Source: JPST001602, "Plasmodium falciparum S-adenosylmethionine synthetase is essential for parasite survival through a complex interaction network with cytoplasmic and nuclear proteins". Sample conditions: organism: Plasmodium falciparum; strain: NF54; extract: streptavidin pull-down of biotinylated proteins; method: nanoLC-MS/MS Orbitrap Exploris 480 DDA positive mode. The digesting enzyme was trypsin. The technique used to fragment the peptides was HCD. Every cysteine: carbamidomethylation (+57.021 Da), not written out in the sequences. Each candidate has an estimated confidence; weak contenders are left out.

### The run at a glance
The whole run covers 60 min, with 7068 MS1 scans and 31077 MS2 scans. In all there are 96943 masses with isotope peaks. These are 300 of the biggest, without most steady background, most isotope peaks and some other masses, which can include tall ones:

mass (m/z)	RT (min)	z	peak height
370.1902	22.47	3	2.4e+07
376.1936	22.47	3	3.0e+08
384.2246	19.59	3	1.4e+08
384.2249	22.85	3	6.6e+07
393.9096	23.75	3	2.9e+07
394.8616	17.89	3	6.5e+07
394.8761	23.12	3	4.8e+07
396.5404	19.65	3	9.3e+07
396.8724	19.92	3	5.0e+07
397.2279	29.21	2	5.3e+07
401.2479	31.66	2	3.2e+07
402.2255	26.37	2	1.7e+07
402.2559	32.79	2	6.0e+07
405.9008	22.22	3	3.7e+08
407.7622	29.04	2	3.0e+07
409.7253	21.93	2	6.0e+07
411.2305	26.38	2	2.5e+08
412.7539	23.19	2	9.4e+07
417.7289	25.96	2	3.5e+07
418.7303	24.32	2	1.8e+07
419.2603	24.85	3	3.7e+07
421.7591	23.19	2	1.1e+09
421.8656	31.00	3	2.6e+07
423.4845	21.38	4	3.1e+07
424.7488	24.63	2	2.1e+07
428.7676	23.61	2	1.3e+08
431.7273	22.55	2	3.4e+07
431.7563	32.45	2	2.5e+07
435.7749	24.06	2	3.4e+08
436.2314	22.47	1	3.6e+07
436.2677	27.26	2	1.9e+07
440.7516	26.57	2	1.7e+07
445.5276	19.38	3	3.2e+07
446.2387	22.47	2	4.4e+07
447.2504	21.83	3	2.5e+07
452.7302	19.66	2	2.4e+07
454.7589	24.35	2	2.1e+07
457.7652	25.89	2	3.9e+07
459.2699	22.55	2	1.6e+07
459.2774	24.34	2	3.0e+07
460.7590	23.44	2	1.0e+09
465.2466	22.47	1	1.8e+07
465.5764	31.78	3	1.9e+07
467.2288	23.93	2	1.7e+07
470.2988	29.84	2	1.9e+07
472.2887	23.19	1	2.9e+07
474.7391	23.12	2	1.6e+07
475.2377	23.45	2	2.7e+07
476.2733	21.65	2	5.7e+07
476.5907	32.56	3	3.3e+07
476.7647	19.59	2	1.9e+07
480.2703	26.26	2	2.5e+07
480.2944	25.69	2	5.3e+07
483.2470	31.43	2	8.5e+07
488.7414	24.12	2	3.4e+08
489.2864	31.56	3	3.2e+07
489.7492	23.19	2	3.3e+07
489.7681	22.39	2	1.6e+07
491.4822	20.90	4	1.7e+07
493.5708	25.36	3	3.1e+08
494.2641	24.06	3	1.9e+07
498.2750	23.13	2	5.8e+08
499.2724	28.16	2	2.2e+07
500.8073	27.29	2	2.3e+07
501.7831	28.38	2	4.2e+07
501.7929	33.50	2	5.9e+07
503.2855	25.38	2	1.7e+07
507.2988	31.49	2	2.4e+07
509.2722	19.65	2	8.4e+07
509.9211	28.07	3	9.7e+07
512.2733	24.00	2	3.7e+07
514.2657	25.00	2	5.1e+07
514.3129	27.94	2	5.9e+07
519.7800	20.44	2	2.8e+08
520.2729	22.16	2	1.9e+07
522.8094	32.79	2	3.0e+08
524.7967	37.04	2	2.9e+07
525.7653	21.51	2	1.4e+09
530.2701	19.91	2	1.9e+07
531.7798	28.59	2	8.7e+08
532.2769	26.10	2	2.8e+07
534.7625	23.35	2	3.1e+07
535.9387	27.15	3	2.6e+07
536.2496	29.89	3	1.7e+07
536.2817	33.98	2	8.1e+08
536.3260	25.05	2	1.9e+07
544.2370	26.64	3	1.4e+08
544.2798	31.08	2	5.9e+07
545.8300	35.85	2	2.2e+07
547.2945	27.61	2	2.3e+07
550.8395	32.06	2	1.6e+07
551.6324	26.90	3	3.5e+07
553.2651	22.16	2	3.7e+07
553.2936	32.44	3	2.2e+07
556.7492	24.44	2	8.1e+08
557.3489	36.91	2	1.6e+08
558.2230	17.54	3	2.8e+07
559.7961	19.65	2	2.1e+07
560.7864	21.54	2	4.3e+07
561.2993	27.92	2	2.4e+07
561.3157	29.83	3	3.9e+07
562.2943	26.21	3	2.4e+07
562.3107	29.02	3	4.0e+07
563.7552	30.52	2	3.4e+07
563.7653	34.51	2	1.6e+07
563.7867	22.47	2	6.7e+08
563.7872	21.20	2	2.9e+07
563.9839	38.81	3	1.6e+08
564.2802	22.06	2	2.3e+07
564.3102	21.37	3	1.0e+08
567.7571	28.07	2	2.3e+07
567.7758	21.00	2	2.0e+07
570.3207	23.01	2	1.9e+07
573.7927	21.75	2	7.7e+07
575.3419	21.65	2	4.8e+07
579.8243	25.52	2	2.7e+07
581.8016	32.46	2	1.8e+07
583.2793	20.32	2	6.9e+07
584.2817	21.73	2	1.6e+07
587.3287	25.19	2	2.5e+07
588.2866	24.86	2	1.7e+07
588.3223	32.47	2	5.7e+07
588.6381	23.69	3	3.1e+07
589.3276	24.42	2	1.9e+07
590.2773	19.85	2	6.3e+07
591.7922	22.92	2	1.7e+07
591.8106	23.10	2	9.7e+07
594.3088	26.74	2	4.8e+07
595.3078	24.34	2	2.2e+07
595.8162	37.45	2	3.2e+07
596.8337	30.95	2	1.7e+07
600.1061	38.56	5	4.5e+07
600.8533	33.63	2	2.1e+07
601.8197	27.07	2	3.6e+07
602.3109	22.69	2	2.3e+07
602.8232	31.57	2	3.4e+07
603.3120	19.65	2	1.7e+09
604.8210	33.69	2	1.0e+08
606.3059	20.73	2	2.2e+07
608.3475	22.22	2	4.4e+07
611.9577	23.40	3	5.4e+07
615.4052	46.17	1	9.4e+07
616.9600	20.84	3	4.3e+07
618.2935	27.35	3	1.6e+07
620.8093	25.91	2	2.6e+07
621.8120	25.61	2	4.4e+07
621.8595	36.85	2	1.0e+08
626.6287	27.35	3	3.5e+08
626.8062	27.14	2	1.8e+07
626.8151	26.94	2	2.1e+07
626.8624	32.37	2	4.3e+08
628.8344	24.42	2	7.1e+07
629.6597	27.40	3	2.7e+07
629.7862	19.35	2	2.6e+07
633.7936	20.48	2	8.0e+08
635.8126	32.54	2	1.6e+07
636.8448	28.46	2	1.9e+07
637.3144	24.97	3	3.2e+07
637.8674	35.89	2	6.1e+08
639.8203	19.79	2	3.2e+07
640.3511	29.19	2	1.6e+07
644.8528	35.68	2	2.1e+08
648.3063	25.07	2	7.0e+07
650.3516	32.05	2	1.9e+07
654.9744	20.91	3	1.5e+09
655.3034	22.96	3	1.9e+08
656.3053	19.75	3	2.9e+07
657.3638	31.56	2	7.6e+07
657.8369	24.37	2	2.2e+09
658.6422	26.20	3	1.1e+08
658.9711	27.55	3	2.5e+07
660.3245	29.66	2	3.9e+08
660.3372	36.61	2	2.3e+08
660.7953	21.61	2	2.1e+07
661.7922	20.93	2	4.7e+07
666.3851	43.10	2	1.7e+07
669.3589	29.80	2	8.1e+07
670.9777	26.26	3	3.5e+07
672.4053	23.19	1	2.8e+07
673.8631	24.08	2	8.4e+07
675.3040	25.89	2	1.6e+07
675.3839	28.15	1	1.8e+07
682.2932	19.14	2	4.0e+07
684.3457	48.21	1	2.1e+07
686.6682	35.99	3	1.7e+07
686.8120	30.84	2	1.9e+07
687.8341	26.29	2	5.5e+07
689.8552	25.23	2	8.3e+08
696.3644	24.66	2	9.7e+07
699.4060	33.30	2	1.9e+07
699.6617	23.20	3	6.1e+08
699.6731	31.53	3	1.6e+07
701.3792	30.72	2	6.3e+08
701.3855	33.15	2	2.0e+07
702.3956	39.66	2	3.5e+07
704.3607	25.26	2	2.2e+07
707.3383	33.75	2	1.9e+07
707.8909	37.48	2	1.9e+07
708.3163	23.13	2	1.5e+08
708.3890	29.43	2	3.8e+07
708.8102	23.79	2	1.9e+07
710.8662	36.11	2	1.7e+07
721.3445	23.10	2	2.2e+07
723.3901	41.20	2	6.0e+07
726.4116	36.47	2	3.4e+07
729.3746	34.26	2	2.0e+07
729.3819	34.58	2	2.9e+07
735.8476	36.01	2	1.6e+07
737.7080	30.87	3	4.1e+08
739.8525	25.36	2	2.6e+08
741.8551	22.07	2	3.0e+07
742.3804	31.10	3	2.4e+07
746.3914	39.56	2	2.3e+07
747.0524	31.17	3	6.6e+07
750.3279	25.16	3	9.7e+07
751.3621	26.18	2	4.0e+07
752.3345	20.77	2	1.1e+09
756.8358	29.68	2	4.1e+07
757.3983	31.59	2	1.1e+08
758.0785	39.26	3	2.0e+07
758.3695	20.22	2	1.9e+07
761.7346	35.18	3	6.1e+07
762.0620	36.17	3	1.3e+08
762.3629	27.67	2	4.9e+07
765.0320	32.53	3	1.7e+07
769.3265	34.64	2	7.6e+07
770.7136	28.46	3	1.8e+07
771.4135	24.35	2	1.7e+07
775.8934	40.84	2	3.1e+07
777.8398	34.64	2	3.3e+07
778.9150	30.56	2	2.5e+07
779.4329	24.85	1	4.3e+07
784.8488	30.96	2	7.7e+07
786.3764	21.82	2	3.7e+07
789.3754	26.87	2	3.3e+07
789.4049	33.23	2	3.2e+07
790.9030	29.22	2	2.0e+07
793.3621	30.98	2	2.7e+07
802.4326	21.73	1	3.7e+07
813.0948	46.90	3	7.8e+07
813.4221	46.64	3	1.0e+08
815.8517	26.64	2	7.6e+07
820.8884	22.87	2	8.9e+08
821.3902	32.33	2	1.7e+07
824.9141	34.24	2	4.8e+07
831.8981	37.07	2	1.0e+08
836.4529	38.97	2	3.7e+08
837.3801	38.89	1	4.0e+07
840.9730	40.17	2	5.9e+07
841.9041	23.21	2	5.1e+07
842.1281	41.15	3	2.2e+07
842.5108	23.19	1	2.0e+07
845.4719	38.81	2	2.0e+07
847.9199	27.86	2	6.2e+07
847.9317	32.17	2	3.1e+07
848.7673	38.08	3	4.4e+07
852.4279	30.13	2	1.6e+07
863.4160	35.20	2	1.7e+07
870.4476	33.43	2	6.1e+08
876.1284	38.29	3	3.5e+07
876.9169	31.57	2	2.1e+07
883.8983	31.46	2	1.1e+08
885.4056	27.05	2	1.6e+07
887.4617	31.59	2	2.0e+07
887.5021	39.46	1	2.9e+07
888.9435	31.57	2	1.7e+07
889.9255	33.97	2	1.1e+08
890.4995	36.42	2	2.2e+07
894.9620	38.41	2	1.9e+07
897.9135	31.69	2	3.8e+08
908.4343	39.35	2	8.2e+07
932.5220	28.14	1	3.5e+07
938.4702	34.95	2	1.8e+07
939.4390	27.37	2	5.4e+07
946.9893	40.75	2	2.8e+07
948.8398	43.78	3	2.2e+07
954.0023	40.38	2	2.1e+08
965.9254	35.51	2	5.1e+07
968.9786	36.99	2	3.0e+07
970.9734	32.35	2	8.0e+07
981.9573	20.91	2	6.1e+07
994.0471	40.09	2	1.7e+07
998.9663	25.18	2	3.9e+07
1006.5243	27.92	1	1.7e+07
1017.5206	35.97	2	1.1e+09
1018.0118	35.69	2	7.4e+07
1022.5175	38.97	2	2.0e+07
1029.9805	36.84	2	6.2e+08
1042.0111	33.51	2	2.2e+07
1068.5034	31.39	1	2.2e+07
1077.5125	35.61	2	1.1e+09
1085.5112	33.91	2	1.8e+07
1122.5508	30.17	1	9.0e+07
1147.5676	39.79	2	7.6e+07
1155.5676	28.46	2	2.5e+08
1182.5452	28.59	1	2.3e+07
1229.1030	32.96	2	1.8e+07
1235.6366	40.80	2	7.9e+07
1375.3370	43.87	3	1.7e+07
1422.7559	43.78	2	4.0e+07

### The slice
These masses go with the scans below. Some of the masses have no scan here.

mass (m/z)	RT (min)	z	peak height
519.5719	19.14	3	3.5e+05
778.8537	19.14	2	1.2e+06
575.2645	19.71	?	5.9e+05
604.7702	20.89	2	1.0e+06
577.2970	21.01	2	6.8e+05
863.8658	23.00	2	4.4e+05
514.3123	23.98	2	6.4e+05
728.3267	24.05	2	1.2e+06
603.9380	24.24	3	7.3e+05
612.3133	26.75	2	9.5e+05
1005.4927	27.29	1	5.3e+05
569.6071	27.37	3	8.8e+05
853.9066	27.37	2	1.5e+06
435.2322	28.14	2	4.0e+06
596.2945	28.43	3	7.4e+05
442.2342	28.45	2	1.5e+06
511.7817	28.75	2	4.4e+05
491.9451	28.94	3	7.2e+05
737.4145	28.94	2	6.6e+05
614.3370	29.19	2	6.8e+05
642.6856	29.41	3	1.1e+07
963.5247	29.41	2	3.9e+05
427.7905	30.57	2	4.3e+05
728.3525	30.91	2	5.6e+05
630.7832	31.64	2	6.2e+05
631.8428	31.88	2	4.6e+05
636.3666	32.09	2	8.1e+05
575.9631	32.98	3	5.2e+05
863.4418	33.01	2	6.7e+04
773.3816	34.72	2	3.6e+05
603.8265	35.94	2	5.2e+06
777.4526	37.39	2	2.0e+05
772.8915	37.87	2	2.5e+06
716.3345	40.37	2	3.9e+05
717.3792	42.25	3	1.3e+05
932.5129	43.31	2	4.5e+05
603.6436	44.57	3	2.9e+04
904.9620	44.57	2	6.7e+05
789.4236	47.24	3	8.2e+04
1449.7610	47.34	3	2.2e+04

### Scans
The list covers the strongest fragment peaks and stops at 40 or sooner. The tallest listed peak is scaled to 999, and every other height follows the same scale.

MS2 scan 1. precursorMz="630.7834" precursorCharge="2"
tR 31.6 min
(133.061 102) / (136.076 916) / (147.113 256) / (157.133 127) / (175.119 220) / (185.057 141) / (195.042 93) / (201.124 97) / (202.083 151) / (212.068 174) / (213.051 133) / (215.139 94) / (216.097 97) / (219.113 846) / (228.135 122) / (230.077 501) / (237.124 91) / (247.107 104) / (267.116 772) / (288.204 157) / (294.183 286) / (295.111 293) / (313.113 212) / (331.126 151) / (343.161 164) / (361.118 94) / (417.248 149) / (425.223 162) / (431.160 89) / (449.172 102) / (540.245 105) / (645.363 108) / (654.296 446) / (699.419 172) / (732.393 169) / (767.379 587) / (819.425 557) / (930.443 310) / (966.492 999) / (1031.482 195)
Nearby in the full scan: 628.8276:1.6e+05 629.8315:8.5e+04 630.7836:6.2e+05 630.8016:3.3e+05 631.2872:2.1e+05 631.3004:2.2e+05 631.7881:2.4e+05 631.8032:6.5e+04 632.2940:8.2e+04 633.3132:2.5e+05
Peptide candidates:
- DNTYLNDMFK (near certain)
Peak identities: 136.076 imm. Y; 147.113 y1; 202.083 a2; 212.068 b2-H2O; 213.051 b2-NH3; 216.097 int(NT); 228.135 int(LN); 230.077 b2; 294.183 y2; 313.113 b3-H2O; 331.126 b3; 343.161 int(LND); 361.118 int(NDM); 425.223 y3; 540.245 y4; 654.296 y5; 767.379 y6; 930.443 y7; 1031.482 y8
Likely also present: YMFSSIDEIR, 2+, precursor 630.80. Ions: 175.119 y1; 288.204 y2; 295.111 b2; 417.248 y3; 645.363 y5; 732.393 y6; 819.425 y7; 966.492 y8

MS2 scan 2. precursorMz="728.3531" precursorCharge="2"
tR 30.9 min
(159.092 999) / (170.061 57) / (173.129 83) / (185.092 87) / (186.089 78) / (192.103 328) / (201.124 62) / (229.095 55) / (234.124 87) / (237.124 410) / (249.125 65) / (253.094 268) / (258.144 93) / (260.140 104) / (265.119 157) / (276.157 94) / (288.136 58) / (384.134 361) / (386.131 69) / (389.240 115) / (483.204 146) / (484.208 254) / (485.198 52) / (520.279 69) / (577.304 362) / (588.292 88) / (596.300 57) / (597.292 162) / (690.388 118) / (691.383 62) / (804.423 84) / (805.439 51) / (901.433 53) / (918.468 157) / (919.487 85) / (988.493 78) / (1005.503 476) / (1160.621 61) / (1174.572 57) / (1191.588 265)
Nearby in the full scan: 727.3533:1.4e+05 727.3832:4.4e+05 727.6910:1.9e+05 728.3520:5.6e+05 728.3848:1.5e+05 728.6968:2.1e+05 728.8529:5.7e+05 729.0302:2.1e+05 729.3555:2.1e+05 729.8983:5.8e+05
Peptide candidates:
- YTWSNNIGMLEK (near certain)
Peak identities: 159.092 imm. W; 229.095 int(NN); 237.124 a2; 258.144 y2-H2O; 260.140 int(TW-CO); 265.119 b2; 276.157 y2; 288.136 int(TW); 389.240 y3; 520.279 y4; 577.304 y5; 596.300 y10++; 690.388 y6; 804.423 y7; 901.433 y8-NH3; 918.468 y8; 988.493 y9-NH3; 1005.503 y9; 1174.572 y10-NH3; 1191.588 y10

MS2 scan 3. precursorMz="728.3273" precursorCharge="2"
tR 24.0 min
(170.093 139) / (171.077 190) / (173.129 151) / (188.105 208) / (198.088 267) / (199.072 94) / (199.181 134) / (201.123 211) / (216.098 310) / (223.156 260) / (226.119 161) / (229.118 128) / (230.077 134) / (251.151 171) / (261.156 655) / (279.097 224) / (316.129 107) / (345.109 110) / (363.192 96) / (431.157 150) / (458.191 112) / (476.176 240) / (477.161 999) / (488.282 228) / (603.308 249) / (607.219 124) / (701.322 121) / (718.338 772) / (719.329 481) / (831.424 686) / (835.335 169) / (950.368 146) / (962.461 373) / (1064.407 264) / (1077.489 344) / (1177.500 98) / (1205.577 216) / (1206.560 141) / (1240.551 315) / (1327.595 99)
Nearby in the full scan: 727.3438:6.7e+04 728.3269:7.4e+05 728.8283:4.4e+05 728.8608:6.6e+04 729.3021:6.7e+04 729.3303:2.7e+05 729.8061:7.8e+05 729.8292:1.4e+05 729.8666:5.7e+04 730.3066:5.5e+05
Peptide candidates:
- QSYDMIDDNINK (near certain)
Peak identities: 188.105 a2; 198.088 b2-H2O; 199.072 b2-NH3; 201.123 int(ID-CO); 216.098 b2; 229.118 int(ID); 230.077 int(DN); 261.156 y2; 279.097 int(YD); 458.191 int(IDDN); 476.176 b4-H2O; 477.161 b4-NH3; 488.282 y4; 603.308 y5; 607.219 b5-H2O; 718.338 y6; 831.424 y7; 835.335 b7-H2O; 962.461 y8; 1064.407 b9-H2O; 1077.489 y9; 1240.551 y10; 1327.595 y11

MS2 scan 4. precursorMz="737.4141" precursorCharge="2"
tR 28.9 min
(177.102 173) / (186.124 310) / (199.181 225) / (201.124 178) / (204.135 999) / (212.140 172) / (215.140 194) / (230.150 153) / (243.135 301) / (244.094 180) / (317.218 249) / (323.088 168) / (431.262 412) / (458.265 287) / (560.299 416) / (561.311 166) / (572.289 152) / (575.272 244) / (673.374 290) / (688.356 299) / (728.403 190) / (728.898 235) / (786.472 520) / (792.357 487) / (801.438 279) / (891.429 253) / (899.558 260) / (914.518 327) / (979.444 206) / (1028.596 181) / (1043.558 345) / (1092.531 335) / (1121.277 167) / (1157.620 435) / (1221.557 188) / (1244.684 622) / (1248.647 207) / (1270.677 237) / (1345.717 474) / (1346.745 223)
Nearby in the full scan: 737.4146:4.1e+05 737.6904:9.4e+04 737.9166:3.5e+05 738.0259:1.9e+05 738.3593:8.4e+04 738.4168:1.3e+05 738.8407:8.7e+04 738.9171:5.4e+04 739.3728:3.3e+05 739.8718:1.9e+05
Peptide candidates:
- KTSEEILLENIGK (near certain)
Peak identities: 186.124 y2-H2O; 204.135 y2; 212.140 b2-H2O; 215.140 int(EI-CO); 230.150 b2; 243.135 int(EI); 244.094 int(EN); 317.218 y3; 431.262 y4; 560.299 y5; 575.272 b5; 673.374 y12++; 688.356 b6; 728.403 prec-H2O++; 728.898 prec-NH3++; 786.472 y7; 801.438 b7; 899.558 y8; 914.518 b8; 1028.596 y9; 1043.558 b9; 1157.620 b10; 1244.684 y11; 1270.677 b11; 1345.717 y12
Likely also present: KYDLENSELEVVSCSPVDK, 3+, precursor 737.69. Ions: 458.265 y4; 792.357 y7; 891.429 y8; 979.444 b8; 1221.557 b10

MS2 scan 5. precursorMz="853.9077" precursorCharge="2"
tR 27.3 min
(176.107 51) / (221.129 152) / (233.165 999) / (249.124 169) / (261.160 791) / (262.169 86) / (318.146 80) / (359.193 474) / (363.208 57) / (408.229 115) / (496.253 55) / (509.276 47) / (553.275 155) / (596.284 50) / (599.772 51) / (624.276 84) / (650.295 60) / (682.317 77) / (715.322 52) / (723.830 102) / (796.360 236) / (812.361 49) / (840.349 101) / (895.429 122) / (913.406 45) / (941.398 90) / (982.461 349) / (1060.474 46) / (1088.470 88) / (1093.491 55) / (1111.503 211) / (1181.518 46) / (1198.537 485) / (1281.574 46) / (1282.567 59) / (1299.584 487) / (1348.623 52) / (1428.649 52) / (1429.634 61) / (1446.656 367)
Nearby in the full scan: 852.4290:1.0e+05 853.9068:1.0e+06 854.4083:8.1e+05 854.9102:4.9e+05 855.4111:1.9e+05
Peptide candidates:
- FLFTSESVNEGHPDK (near certain)
Peak identities: 221.129 int(FT-CO); 233.165 a2; 249.124 int(FT); 261.160 b2; 359.193 y3; 408.229 b3; 496.253 y4; 509.276 b4; 553.275 y5; 599.772 y11++; 650.295 y12++; 682.317 y6; 715.322 y13-NH3++; 723.830 y13++; 796.360 y7; 895.429 y8; 982.461 y9; 1093.491 y10-H2O; 1111.503 y10; 1181.518 y11-NH3; 1198.537 y11; 1281.574 y12-H2O; 1282.567 y12-NH3; 1299.584 y12; 1348.623 b12; 1428.649 b13-NH3; 1429.634 y13-NH3; 1446.656 y13

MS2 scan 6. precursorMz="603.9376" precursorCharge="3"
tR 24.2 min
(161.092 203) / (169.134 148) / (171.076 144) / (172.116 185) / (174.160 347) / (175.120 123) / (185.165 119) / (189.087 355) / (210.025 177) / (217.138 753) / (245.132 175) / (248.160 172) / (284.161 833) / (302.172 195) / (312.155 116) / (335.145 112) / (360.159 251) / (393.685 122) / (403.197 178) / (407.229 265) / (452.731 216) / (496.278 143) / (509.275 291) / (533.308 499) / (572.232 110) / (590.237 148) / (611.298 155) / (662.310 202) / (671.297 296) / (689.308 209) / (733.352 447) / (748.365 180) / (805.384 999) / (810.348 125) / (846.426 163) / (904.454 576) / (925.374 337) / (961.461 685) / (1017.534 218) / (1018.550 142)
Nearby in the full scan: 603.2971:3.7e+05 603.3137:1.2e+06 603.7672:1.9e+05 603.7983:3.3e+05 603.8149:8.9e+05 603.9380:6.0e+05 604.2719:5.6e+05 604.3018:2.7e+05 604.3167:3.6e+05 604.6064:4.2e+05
Peptide candidates:
- SFMHSVPVDNECPYK (very likely)
Peak identities: 393.685 b7++; 407.229 y3; 572.232 b5-H2O; 590.237 b5; 671.297 b6-H2O; 689.308 b6; 810.348 y6; 925.374 y7
Likely also present: STLVGHDTFTK, 2+, precursor 603.31. Ions: 189.087 b2; 248.160 y2; 302.172 b3; 496.278 y4; 748.365 y6; 805.384 y7; 904.454 y8; 1017.534 y9

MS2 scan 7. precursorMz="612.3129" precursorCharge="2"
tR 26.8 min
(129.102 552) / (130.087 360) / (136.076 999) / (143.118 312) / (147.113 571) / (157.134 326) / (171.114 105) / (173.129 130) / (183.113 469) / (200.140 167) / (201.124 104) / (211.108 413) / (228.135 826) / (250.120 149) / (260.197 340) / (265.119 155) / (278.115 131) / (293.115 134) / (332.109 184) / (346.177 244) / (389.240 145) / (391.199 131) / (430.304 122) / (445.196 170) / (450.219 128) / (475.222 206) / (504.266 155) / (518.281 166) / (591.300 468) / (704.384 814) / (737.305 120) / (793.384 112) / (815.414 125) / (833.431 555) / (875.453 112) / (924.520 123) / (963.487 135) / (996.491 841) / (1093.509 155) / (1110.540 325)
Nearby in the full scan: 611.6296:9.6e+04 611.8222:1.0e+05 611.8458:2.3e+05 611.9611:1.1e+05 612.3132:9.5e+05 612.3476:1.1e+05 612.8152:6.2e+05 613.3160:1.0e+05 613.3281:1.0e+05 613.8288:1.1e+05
Peptide candidates:
- LNYELSDEIK (near certain)
Peak identities: 129.102 y1-H2O; 130.087 y1-NH3; 136.076 imm. Y; 147.113 y1; 173.129 int(LS-CO); 183.113 int(LS-H2O); 200.140 a2; 201.124 int(LS); 211.108 b2-NH3; 228.135 b2; 250.120 int(NY-CO); 260.197 y2; 265.119 int(YE-CO); 278.115 int(NY); 293.115 int(YE); 332.109 int(SDE); 389.240 y3; 391.199 b3; 445.196 int(ELSD); 504.266 y4; 591.300 y5; 704.384 y6; 815.414 y7-H2O; 833.431 y7; 996.491 y8; 1093.509 y9-NH3; 1110.540 y9

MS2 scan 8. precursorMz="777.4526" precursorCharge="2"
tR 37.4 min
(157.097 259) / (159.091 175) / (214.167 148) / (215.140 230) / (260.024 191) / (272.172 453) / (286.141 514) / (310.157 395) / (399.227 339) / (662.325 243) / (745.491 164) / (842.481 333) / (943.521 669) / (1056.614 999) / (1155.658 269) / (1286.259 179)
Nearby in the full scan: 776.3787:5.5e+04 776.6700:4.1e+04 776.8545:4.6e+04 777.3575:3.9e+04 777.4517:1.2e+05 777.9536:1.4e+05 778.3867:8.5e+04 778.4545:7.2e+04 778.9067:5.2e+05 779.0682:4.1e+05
Peptide candidates:
- GVELVITQTLEVPR (near certain)
Peak identities: 157.097 b2; 215.140 int(IT); 272.172 y2; 286.141 b3; 399.227 b4; 842.481 y7; 943.521 y8; 1056.614 y9; 1155.658 y10

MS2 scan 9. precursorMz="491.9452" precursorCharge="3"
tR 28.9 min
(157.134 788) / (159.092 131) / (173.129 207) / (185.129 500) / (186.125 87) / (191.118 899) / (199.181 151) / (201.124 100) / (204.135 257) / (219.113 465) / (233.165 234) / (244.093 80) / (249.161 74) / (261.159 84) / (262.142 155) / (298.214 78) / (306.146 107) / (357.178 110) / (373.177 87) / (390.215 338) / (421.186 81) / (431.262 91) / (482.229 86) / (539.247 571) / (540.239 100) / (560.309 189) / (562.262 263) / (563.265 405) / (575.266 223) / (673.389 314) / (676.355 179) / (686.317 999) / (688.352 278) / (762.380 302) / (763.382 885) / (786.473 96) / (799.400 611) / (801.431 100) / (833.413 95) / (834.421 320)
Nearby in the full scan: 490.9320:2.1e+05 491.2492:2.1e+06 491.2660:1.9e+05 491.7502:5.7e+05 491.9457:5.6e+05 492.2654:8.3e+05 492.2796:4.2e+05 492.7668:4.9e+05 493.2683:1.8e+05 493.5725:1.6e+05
The same neutral mass as scan 4, at another charge and at about the same time. Shared peaks include scan 4's b5, b6, b7, y2, y4, y5 and y7.
Peptide candidates:
- KTSEEILLENIGK (near certain)
Peak identities: 159.092 b3++; 186.125 y2-H2O; 204.135 y2; 431.262 y4; 560.309 y5; 575.266 b5; 673.389 y6; 688.352 b6; 786.473 y7; 801.431 b7
Likely also present: FASLGDWGK, 2+, precursor 490.75. Ions: 219.113 b2; 306.146 b3; 390.215 y3; 562.262 y5; 762.380 y7; 833.413 y8

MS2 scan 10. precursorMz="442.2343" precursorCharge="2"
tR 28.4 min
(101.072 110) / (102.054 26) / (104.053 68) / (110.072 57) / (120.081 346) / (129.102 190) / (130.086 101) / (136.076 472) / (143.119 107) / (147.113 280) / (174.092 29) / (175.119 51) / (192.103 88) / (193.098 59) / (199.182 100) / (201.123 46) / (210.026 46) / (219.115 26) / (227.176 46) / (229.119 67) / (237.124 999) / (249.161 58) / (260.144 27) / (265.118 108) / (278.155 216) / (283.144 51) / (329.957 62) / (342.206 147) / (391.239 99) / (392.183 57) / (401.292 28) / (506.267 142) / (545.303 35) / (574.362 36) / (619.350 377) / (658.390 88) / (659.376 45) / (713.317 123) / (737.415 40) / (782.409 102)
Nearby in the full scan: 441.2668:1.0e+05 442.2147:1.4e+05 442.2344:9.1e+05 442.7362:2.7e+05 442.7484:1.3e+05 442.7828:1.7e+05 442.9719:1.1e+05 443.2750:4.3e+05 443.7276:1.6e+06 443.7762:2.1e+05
Peptide candidates:
- TYLDIMK (near certain)
Peak identities: 104.053 imm. M; 129.102 y1-H2O; 130.086 y1-NH3; 136.076 imm. Y; 147.113 y1; 201.123 int(LD-CO); 229.119 int(LD); 237.124 a2; 260.144 y2-H2O; 265.118 b2; 278.155 y2; 391.239 y3; 392.183 int(YLD); 506.267 y4; 619.350 y5; 782.409 y6

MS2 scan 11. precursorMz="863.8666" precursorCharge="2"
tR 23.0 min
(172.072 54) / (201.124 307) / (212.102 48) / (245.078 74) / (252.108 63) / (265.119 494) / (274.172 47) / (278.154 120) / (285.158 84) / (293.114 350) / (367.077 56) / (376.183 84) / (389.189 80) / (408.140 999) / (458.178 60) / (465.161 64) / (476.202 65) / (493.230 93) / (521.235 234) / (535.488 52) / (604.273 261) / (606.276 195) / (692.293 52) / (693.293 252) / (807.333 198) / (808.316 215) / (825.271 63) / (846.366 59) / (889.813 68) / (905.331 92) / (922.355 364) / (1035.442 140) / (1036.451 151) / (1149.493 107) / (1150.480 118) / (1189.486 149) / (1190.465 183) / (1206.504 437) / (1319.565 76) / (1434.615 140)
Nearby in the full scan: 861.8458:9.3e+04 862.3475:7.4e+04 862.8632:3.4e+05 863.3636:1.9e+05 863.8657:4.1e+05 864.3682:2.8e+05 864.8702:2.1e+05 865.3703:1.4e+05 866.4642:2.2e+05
Peptide candidates:
- YEDIGNIDNGDNEMK (near certain)
Peak identities: 172.072 int(GN); 245.078 int(ED); 265.119 a2; 278.154 y2; 285.158 int(IGN); 293.114 b2; 389.189 y3-H2O; 408.140 b3; 521.235 y4; 692.293 b6; 693.293 y6; 807.333 y7; 905.331 y8-NH3; 922.355 y8; 1035.442 y9; 1036.451 y9 13C; 1149.493 y10; 1189.486 b11-NH3; 1206.504 b11; 1319.565 y12; 1434.615 y13

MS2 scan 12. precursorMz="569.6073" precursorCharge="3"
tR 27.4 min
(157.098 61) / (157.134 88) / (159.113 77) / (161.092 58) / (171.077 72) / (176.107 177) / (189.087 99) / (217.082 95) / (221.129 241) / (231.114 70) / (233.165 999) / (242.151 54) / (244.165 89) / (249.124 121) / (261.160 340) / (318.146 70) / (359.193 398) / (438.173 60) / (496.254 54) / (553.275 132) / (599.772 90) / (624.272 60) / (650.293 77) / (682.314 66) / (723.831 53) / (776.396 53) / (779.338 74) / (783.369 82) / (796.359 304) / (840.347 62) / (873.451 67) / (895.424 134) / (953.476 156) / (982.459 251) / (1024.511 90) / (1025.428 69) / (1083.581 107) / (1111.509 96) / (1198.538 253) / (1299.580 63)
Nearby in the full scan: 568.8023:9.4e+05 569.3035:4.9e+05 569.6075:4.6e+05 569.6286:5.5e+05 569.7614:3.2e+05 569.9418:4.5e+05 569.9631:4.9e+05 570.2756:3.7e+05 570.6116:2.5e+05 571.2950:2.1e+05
Same neutral mass as scan 5, in a different charge state and at about the same time. Recurring here: scan 5's y8, y9, y10, y11, y11++, y12, y12++ and y13++.
Peptide candidates:
- FLFTSESVNEGHPDK (near certain)
Peak identities: 161.092 int(TS-CO); 171.077 int(TS-H2O); 189.087 int(TS); 217.082 int(SE); 221.129 int(FT-CO); 231.114 int(FT-H2O); 233.165 a2; 249.124 int(FT); 261.160 b2; 359.193 y3; 438.173 int(NEGH); 496.254 y4; 553.275 y5; 599.772 y11++; 650.293 y12++; 682.314 y6; 723.831 y13++; 779.338 y7-NH3; 796.359 y7; 895.424 y8; 982.459 y9; 1111.509 y10; 1198.538 y11; 1299.580 y12

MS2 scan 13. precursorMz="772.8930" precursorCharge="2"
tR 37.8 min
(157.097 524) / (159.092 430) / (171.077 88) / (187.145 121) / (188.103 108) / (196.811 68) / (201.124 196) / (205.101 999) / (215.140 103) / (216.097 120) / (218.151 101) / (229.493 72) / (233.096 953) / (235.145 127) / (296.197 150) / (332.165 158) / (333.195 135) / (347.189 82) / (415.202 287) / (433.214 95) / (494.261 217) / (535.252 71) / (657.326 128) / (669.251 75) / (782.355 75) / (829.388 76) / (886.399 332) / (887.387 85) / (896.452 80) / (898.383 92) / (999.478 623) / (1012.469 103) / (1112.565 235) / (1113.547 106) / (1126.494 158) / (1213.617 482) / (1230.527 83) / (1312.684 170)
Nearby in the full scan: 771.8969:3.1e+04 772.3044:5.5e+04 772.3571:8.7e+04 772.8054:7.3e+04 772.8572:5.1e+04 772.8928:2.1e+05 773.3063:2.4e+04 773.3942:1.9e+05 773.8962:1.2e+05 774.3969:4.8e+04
Peptide candidates:
- TMVTIINDYFEAK (near certain)
Peak identities: 187.145 int(TI-CO); 201.124 y2-NH3; 205.101 a2; 215.140 int(TI); 218.151 y2; 233.096 b2; 332.165 b3; 347.189 y3; 415.202 b4-H2O; 433.214 b4; 494.261 y4; 657.326 y5; 886.399 y7; 999.478 y8; 1112.565 y9; 1213.617 y10; 1312.684 y11

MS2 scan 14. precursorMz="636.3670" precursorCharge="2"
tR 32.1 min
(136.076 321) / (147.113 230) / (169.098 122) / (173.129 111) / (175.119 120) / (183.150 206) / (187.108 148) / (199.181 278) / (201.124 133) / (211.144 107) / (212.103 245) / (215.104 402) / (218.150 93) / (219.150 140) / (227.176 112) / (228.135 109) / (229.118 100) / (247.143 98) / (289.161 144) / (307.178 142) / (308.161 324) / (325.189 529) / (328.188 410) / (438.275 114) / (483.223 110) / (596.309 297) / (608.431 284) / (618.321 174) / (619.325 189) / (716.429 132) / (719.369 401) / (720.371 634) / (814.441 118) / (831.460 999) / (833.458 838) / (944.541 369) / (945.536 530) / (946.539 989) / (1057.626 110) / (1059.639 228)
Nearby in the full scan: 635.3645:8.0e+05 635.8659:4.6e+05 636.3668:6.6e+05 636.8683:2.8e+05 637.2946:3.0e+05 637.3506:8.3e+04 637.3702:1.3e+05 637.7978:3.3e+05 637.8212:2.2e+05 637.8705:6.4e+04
Peptide candidates: no confident match
Part of the spectrum fits: NPILLTSLENR, 2+, precursor 635.36. Ions: 175.119 y1; 212.103 b2; 289.161 y2; 325.189 b3; 438.275 b4; 618.321 y5; 719.369 y6; 945.536 y8

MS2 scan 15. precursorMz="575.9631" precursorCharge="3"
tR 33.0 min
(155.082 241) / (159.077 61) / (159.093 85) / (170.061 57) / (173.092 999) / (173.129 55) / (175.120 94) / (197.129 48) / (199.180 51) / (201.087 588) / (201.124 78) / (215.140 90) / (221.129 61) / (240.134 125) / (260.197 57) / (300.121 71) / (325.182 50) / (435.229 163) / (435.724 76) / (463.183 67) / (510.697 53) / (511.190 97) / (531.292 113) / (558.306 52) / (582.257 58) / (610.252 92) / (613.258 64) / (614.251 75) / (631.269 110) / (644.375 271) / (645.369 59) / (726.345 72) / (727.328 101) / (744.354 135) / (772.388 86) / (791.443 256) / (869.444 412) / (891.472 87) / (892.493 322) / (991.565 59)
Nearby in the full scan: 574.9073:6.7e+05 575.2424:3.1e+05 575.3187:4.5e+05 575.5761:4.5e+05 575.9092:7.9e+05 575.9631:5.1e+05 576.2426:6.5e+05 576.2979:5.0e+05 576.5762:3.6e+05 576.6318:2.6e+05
Peptide candidates:
- GKDDNTLLPSDYFIK (very likely)
Peak identities: 260.197 y2; 300.121 int(PSD); 435.229 y7++; 463.183 int(PSDY); 610.252 int(PSDYF); 613.258 b6-H2O; 631.269 b6; 726.345 b7-H2O; 727.328 b7-NH3; 744.354 b7; 772.388 y6; 869.444 y7
Likely also present: GTVTFLNELR, 2+, precursor 575.32. Ions: 159.077 b2; 175.120 y1; 531.292 y4; 644.375 y5; 791.443 y6; 892.493 y7; 991.565 y8

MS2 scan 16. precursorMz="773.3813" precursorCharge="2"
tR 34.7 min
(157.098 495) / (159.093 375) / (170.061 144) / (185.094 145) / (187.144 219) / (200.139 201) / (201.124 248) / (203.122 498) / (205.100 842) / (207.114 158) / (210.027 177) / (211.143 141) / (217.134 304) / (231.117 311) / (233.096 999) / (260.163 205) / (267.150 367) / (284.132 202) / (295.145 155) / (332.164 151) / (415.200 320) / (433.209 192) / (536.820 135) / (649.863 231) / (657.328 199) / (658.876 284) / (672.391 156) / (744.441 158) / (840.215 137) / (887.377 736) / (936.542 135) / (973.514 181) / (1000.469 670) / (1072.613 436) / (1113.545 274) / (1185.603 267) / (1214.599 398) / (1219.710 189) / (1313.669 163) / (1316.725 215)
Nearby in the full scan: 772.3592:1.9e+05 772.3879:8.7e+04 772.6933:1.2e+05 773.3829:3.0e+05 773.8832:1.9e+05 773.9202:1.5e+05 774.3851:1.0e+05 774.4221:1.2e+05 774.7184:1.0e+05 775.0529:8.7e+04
Compared with scan 13, the neutral mass is about 0.98 Da heavier. Shared peaks include scan 13's b2, b3, b4 and y5. Moved by the same mass: scan 13's y7 to 887.377, y8 to 1000.469, y9 to 1113.545, y10 to 1214.599, y11 to 1313.669.
Peptide candidates:
- TMVTIIN(deam)DYFEAK (very likely)
Peak identities: 200.139 y2-H2O; 201.124 y2-NH3; 203.122 int(MV-CO); 205.100 a2; 231.117 int(MV); 233.096 b2; 332.164 b3; 415.200 b4-H2O; 433.209 b4; 657.328 y5; 887.377 y7; 1000.469 y8; 1113.545 y9; 1214.599 y10; 1313.669 y11

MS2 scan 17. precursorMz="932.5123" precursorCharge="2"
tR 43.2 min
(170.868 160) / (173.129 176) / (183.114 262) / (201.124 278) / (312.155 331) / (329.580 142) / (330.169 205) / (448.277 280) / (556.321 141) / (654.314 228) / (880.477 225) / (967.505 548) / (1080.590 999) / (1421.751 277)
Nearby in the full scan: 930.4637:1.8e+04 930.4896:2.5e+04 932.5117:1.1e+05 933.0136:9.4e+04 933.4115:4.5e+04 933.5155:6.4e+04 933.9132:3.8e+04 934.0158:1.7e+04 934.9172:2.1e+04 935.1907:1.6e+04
Peptide candidates:
- LSEINNIISGDFLSTLK (very likely)
Peak identities: 173.129 a2; 183.114 b2-H2O; 201.124 b2; 312.155 b3-H2O; 330.169 b3; 448.277 y4; 654.314 b6-NH3; 880.477 y8; 967.505 y9; 1080.590 y10; 1421.751 y13

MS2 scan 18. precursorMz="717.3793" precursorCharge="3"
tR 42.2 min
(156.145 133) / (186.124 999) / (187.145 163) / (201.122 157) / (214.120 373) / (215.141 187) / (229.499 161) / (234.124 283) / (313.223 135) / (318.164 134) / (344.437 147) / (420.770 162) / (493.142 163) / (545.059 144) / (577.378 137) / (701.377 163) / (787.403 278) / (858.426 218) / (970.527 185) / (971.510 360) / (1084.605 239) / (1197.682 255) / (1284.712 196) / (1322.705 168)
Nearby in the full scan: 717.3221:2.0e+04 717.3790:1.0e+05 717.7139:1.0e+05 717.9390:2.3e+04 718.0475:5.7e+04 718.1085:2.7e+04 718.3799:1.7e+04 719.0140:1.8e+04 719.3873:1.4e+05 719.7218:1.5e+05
Peptide candidates:
- NVNFYDLSILLASHSDTLK (very likely)
Peak identities: 186.124 a2; 201.122 int(LS); 214.120 b2; 787.403 y7; 858.426 y8; 971.510 y9; 1084.605 y10; 1197.682 y11; 1284.712 y12

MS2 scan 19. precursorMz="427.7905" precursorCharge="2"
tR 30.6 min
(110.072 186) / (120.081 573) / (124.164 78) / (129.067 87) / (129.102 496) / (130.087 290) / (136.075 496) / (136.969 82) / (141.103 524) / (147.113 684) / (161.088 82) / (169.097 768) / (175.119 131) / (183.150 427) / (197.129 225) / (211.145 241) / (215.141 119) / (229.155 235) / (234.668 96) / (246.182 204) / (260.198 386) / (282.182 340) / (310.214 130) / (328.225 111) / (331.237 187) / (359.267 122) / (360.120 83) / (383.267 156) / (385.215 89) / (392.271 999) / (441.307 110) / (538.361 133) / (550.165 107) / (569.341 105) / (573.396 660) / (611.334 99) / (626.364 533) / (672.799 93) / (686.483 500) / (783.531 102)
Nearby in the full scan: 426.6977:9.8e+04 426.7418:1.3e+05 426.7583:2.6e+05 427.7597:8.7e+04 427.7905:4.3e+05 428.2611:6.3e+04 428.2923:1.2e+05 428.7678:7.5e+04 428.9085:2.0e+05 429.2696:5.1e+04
Peptide candidates:
- APLTILVK (near certain)
Peak identities: 129.102 y1-H2O; 130.087 y1-NH3; 141.103 a2; 147.113 y1; 169.097 b2; 183.150 int(PL-CO); 197.129 int(LT-H2O); 211.145 int(PL); 215.141 int(LT); 229.155 y2-NH3; 246.182 y2; 282.182 b3; 310.214 int(LTI-H2O); 328.225 int(LTI); 359.267 y3; 383.267 y7-H2O++; 392.271 y7++; 441.307 int(LTIL); 538.361 int(PLTIL); 573.396 y5; 686.483 y6; 783.531 y7

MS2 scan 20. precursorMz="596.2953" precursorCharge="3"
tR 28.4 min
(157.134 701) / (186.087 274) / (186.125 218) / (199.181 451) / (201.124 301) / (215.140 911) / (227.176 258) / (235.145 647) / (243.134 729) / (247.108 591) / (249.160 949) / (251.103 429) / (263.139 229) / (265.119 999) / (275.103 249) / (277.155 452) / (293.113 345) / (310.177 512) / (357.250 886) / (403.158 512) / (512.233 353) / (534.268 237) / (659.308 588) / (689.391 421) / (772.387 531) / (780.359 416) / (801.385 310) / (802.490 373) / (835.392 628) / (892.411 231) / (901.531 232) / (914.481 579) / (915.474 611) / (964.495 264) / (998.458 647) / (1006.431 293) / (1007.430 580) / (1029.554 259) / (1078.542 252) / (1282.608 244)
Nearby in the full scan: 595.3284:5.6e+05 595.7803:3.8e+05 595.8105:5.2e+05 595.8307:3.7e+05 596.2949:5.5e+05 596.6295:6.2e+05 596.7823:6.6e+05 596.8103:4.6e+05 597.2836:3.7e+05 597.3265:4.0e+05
Peptide candidates:
- LEYVANVYSDVYSHK (very likely)
Peak identities: 215.140 a2; 243.134 b2; 534.268 y4; 772.387 b7-NH3; 835.392 y7; 998.458 y8; 1282.608 y11

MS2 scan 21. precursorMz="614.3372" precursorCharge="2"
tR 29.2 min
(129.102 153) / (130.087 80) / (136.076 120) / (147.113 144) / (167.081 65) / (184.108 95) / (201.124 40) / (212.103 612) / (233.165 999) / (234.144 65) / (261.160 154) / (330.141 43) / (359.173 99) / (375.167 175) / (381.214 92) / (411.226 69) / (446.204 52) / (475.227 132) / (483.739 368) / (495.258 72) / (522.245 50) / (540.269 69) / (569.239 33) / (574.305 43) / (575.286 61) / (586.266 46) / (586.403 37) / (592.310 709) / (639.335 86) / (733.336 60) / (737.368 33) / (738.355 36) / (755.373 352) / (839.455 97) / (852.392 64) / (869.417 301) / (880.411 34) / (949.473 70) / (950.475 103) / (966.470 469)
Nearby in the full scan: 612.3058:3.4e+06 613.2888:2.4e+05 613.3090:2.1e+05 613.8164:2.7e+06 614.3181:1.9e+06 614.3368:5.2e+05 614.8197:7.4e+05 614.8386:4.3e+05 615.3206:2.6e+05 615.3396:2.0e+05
Peptide candidates:
- FIQSIVETYK (near certain)
Peak identities: 129.102 y1-H2O; 130.087 y1-NH3; 136.076 imm. Y; 147.113 y1; 233.165 a2; 261.160 b2; 411.226 y3; 540.269 y4; 639.335 y5; 839.455 y7; 950.475 y8-NH3

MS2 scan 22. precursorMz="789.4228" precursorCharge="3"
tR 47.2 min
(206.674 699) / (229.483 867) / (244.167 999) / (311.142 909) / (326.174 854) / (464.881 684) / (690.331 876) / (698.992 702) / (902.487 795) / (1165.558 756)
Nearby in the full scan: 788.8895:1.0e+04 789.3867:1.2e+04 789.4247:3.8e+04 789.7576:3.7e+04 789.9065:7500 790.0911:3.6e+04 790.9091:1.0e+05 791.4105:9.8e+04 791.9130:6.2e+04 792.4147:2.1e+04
Peptide candidates:
- YFILSDSLPLDSLLVEDTTPK (toss-up)
Peak identities: 244.167 y2; 311.142 b2; 690.331 y6; 902.487 y8

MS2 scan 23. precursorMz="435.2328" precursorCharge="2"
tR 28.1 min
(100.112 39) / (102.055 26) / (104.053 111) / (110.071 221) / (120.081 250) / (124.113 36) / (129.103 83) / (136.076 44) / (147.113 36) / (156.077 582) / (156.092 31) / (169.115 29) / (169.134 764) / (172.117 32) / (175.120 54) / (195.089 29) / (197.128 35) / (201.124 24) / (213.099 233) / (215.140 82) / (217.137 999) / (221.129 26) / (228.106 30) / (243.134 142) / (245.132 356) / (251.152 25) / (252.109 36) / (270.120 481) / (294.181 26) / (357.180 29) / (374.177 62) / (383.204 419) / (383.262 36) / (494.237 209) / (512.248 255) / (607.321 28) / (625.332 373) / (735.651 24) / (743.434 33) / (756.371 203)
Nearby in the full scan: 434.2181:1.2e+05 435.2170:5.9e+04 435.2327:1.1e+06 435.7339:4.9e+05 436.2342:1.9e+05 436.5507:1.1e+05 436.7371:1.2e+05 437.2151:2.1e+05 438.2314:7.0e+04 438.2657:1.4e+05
Peptide candidates:
- IMIEIGGH (near certain)
Peak identities: 102.055 imm. E; 104.053 imm. M; 110.071 imm. H; 156.077 y1; 195.089 y2-H2O; 213.099 y2; 215.140 int(IE-CO); 217.137 a2; 243.134 int(IE); 245.132 b2; 252.109 y3-H2O; 270.120 y3; 357.180 int(EIGG); 374.177 int(MIE); 383.204 y4; 494.237 y5-H2O; 512.248 y5; 607.321 y6-H2O; 625.332 y6; 756.371 y7

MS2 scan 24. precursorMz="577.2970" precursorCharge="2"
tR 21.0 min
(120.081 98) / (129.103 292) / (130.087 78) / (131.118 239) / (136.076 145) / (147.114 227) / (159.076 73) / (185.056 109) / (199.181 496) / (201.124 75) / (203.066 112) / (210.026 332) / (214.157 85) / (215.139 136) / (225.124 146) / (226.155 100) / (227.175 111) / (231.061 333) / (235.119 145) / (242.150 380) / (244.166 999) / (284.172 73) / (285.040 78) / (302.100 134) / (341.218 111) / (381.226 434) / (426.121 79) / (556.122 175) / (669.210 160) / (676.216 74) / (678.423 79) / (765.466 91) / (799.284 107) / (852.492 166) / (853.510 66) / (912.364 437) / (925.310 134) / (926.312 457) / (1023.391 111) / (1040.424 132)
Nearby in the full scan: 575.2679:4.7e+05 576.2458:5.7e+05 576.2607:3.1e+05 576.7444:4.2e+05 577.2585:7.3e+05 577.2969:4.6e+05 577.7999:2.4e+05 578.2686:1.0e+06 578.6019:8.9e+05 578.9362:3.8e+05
Peptide candidates:
- DDASSALLPHK (near certain)
Peak identities: 129.103 y1-H2O; 130.087 y1-NH3; 147.114 y1; 203.066 a2; 231.061 b2; 284.172 y2; 302.100 b3; 381.226 y3; 678.423 y6; 765.466 y7; 852.492 y8

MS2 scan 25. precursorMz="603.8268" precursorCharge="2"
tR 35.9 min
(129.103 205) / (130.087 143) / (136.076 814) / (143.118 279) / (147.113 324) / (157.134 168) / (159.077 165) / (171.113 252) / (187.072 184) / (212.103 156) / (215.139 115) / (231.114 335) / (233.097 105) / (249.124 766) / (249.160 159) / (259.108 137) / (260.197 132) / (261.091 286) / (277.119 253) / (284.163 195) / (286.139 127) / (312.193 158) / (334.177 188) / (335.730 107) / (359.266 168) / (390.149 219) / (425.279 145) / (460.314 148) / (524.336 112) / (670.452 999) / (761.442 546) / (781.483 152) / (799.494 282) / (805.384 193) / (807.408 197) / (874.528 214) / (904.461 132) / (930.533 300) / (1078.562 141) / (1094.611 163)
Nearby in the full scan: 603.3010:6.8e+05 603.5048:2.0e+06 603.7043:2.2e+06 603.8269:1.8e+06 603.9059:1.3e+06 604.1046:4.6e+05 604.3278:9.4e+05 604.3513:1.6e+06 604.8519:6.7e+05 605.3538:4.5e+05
Peptide candidates:
- EFMEPLTLVK (near certain)
Peak identities: 129.103 y1-H2O; 130.087 y1-NH3; 147.113 y1; 215.139 int(LT); 233.097 int(ME-CO); 249.124 a2; 259.108 b2-H2O; 261.091 int(ME); 277.119 b2; 312.193 int(PLT); 335.730 y6++; 359.266 y3; 390.149 b3-H2O; 425.279 int(PLTL); 460.314 y4; 670.452 y6; 781.483 y7-H2O; 799.494 y7; 930.533 y8

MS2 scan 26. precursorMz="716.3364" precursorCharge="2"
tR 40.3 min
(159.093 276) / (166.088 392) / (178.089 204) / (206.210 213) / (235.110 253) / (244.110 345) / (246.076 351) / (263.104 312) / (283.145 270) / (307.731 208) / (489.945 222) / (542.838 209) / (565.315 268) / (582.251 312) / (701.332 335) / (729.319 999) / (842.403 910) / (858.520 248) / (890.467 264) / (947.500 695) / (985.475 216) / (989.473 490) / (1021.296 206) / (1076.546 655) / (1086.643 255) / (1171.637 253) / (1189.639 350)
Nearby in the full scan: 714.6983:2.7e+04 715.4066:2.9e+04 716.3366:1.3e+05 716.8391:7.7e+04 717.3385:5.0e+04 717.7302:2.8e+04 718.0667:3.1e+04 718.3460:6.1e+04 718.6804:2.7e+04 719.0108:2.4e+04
Peptide candidates: unknown

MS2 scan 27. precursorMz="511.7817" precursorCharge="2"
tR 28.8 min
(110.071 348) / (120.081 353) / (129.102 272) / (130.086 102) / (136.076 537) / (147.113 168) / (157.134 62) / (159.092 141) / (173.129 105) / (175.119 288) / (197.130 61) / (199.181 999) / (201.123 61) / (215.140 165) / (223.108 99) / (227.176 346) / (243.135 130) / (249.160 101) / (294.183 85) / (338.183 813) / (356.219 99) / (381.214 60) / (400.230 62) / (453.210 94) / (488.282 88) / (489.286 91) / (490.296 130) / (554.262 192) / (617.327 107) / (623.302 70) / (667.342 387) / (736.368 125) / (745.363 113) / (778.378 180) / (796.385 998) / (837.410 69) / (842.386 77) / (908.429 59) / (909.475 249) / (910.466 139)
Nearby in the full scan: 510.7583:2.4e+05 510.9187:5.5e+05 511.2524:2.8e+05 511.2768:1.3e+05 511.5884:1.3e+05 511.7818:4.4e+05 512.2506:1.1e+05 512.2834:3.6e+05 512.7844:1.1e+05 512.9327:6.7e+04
Peptide candidates:
- LLELTDYR (near certain)
Peak identities: 136.076 imm. Y; 175.119 y1; 197.130 int(LT-H2O); 199.181 a2; 215.140 int(LT); 227.176 b2; 243.135 int(LE); 338.183 y2; 356.219 b3; 453.210 y3; 554.262 y4; 667.342 y5; 778.378 y6-H2O; 796.385 y6; 909.475 y7

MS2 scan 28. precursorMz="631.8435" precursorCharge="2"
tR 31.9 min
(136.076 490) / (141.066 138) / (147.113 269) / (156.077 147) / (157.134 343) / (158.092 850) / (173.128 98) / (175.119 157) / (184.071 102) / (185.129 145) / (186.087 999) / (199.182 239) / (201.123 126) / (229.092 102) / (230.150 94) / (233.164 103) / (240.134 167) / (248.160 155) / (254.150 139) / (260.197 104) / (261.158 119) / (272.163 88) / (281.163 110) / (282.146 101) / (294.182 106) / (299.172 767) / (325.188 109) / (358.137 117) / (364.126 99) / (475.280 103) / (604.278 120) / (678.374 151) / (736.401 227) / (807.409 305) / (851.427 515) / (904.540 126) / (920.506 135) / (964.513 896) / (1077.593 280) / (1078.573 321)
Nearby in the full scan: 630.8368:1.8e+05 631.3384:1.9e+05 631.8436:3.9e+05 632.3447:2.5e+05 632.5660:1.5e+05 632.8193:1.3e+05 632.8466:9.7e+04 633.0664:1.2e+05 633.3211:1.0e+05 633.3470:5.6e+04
Peptide candidates:
- NAILDNFNITK (near certain)
Peak identities: 147.113 y1; 157.134 int(AI-CO); 158.092 a2; 185.129 int(AI); 186.087 b2; 230.150 y2-H2O; 248.160 y2; 281.163 b3-H2O; 282.146 b3-NH3; 299.172 b3; 736.401 y6; 851.427 y7; 964.513 y8; 1077.593 y9

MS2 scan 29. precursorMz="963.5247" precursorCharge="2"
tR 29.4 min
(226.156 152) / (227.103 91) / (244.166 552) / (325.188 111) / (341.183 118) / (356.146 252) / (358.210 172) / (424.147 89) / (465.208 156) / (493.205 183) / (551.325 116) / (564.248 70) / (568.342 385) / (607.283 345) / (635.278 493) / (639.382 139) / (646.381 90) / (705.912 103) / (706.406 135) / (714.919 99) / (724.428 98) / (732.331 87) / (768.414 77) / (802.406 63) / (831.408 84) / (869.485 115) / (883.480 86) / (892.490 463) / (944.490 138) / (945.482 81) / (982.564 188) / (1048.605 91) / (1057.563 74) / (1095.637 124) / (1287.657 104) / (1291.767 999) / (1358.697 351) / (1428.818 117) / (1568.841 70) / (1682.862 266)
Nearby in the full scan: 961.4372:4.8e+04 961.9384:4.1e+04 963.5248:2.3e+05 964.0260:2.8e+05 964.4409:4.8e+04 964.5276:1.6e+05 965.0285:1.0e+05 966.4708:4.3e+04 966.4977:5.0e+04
Peptide candidates:
- AAPEEHPVLLTEAPLNPK (near certain)
Peak identities: 226.156 y2-H2O; 227.103 int(PE); 244.166 y2; 325.188 int(PLN); 341.183 y3-NH3; 356.146 int(PEE); 358.210 y3; 493.205 int(PEEH); 551.325 y5-NH3; 568.342 y5; 607.283 a6; 635.278 b6; 639.382 y6; 646.381 y12++; 705.912 y13-H2O++; 706.406 y13-NH3++; 714.919 y13++; 732.331 b7; 768.414 y7; 831.408 b8; 869.485 y8; 883.480 y16-H2O++; 892.490 y16++; 944.490 b9; 982.564 y9; 1057.563 b10; 1095.637 y10; 1287.657 b12; 1291.767 y12; 1358.697 b13; 1428.818 y13; 1568.841 b15; 1682.862 b16

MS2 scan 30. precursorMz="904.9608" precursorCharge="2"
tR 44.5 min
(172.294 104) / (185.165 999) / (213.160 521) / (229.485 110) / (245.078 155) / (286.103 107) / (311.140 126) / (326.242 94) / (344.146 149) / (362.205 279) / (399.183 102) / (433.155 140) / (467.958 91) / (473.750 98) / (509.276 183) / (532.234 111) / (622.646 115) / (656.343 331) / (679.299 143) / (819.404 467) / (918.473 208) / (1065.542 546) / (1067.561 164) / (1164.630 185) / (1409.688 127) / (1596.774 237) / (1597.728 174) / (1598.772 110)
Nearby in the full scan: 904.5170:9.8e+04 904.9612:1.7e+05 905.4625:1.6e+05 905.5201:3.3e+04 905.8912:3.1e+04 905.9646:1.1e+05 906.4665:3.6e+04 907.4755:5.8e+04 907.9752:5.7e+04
Peptide candidates:
- IVSTDEVFVYFFSQK (near certain)
Peak identities: 185.165 a2; 213.160 b2; 245.078 int(DE); 311.140 int(YF); 344.146 int(DEV); 362.205 y3; 433.155 int(STDE); 509.276 y4; 656.343 y5; 819.404 y6; 918.473 y7; 1065.542 y8; 1164.630 y9; 1596.774 y13

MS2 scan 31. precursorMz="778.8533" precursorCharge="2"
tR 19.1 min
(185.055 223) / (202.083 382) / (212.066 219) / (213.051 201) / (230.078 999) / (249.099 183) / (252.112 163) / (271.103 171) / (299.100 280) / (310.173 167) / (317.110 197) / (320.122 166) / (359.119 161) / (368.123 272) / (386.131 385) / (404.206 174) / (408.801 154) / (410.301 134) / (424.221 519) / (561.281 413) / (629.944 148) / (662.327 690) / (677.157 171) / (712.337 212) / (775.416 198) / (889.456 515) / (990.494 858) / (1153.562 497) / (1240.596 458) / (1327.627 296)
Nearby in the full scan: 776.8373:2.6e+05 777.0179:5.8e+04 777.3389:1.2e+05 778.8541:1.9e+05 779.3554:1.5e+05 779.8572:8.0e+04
Peptide candidates:
- DNSSYTNITHNYK (near certain)
Peak identities: 202.083 a2; 212.066 b2-H2O; 213.051 b2-NH3; 230.078 b2; 252.112 int(HN); 299.100 b3-H2O; 310.173 y2; 317.110 b3; 386.131 b4-H2O; 424.221 y3; 561.281 y4; 662.327 y5; 712.337 y12-H2O++; 775.416 y6; 889.456 y7; 990.494 y8; 1153.562 y9; 1240.596 y10; 1327.627 y11

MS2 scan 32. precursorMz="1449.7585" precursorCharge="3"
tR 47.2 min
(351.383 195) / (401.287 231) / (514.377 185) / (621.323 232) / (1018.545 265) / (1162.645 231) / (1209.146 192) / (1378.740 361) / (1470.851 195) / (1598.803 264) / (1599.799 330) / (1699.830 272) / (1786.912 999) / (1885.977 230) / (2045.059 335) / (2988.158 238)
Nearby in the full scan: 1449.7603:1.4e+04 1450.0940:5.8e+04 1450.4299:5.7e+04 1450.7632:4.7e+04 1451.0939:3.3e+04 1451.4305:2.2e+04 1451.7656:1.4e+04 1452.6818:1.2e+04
Peptide candidates:
- VLVQASYSIGIANPISLNVNSYGTVSTGYTDYDLEQIILR (toss-up)
Peak identities: 401.287 y3; 514.377 y4; 1018.545 b10; 1162.645 y9; 1378.740 y11; 1598.803 y13; 1599.799 y29-H2O++; 1699.830 y14; 1786.912 y15; 1885.977 y16

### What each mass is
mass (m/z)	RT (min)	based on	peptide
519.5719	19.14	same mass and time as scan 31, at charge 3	DNSSYTNITHNYK
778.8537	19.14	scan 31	DNSSYTNITHNYK
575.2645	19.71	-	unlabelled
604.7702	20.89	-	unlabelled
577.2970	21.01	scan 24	DDASSALLPHK
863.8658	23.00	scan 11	YEDIGNIDNGDNEMK
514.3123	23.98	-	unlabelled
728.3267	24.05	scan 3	QSYDMIDDNINK
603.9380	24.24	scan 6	SFMHSVPVDNECPYK
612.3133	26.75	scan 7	LNYELSDEIK
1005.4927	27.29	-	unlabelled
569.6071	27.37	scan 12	FLFTSESVNEGHPDK
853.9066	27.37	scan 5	FLFTSESVNEGHPDK
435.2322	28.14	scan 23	IMIEIGGH
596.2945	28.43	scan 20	LEYVANVYSDVYSHK
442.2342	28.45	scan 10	TYLDIMK
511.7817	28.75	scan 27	LLELTDYR
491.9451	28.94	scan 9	KTSEEILLENIGK
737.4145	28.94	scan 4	KTSEEILLENIGK
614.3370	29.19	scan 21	FIQSIVETYK
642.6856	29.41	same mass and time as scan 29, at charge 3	AAPEEHPVLLTEAPLNPK
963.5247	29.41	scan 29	AAPEEHPVLLTEAPLNPK
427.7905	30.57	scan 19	APLTILVK
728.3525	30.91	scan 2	YTWSNNIGMLEK
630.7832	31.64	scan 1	DNTYLNDMFK
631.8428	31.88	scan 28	NAILDNFNITK
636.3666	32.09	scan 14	unlabelled
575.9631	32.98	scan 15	GKDDNTLLPSDYFIK
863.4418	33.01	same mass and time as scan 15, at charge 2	GKDDNTLLPSDYFIK
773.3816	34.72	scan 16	TMVTIIN(deam)DYFEAK
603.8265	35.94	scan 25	EFMEPLTLVK
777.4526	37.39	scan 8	GVELVITQTLEVPR
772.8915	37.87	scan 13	TMVTIINDYFEAK
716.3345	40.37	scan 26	unlabelled
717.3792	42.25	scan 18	NVNFYDLSILLASHSDTLK
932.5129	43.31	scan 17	LSEINNIISGDFLSTLK
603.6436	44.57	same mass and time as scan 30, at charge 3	IVSTDEVFVYFFSQK
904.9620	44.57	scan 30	IVSTDEVFVYFFSQK
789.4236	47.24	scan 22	YFILSDSLPLDSLLVEDTTPK (uncertain)
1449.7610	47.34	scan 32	VLVQASYSIGIANPISLNVNSYGTVSTGYTDYDLEQIILR (uncertain)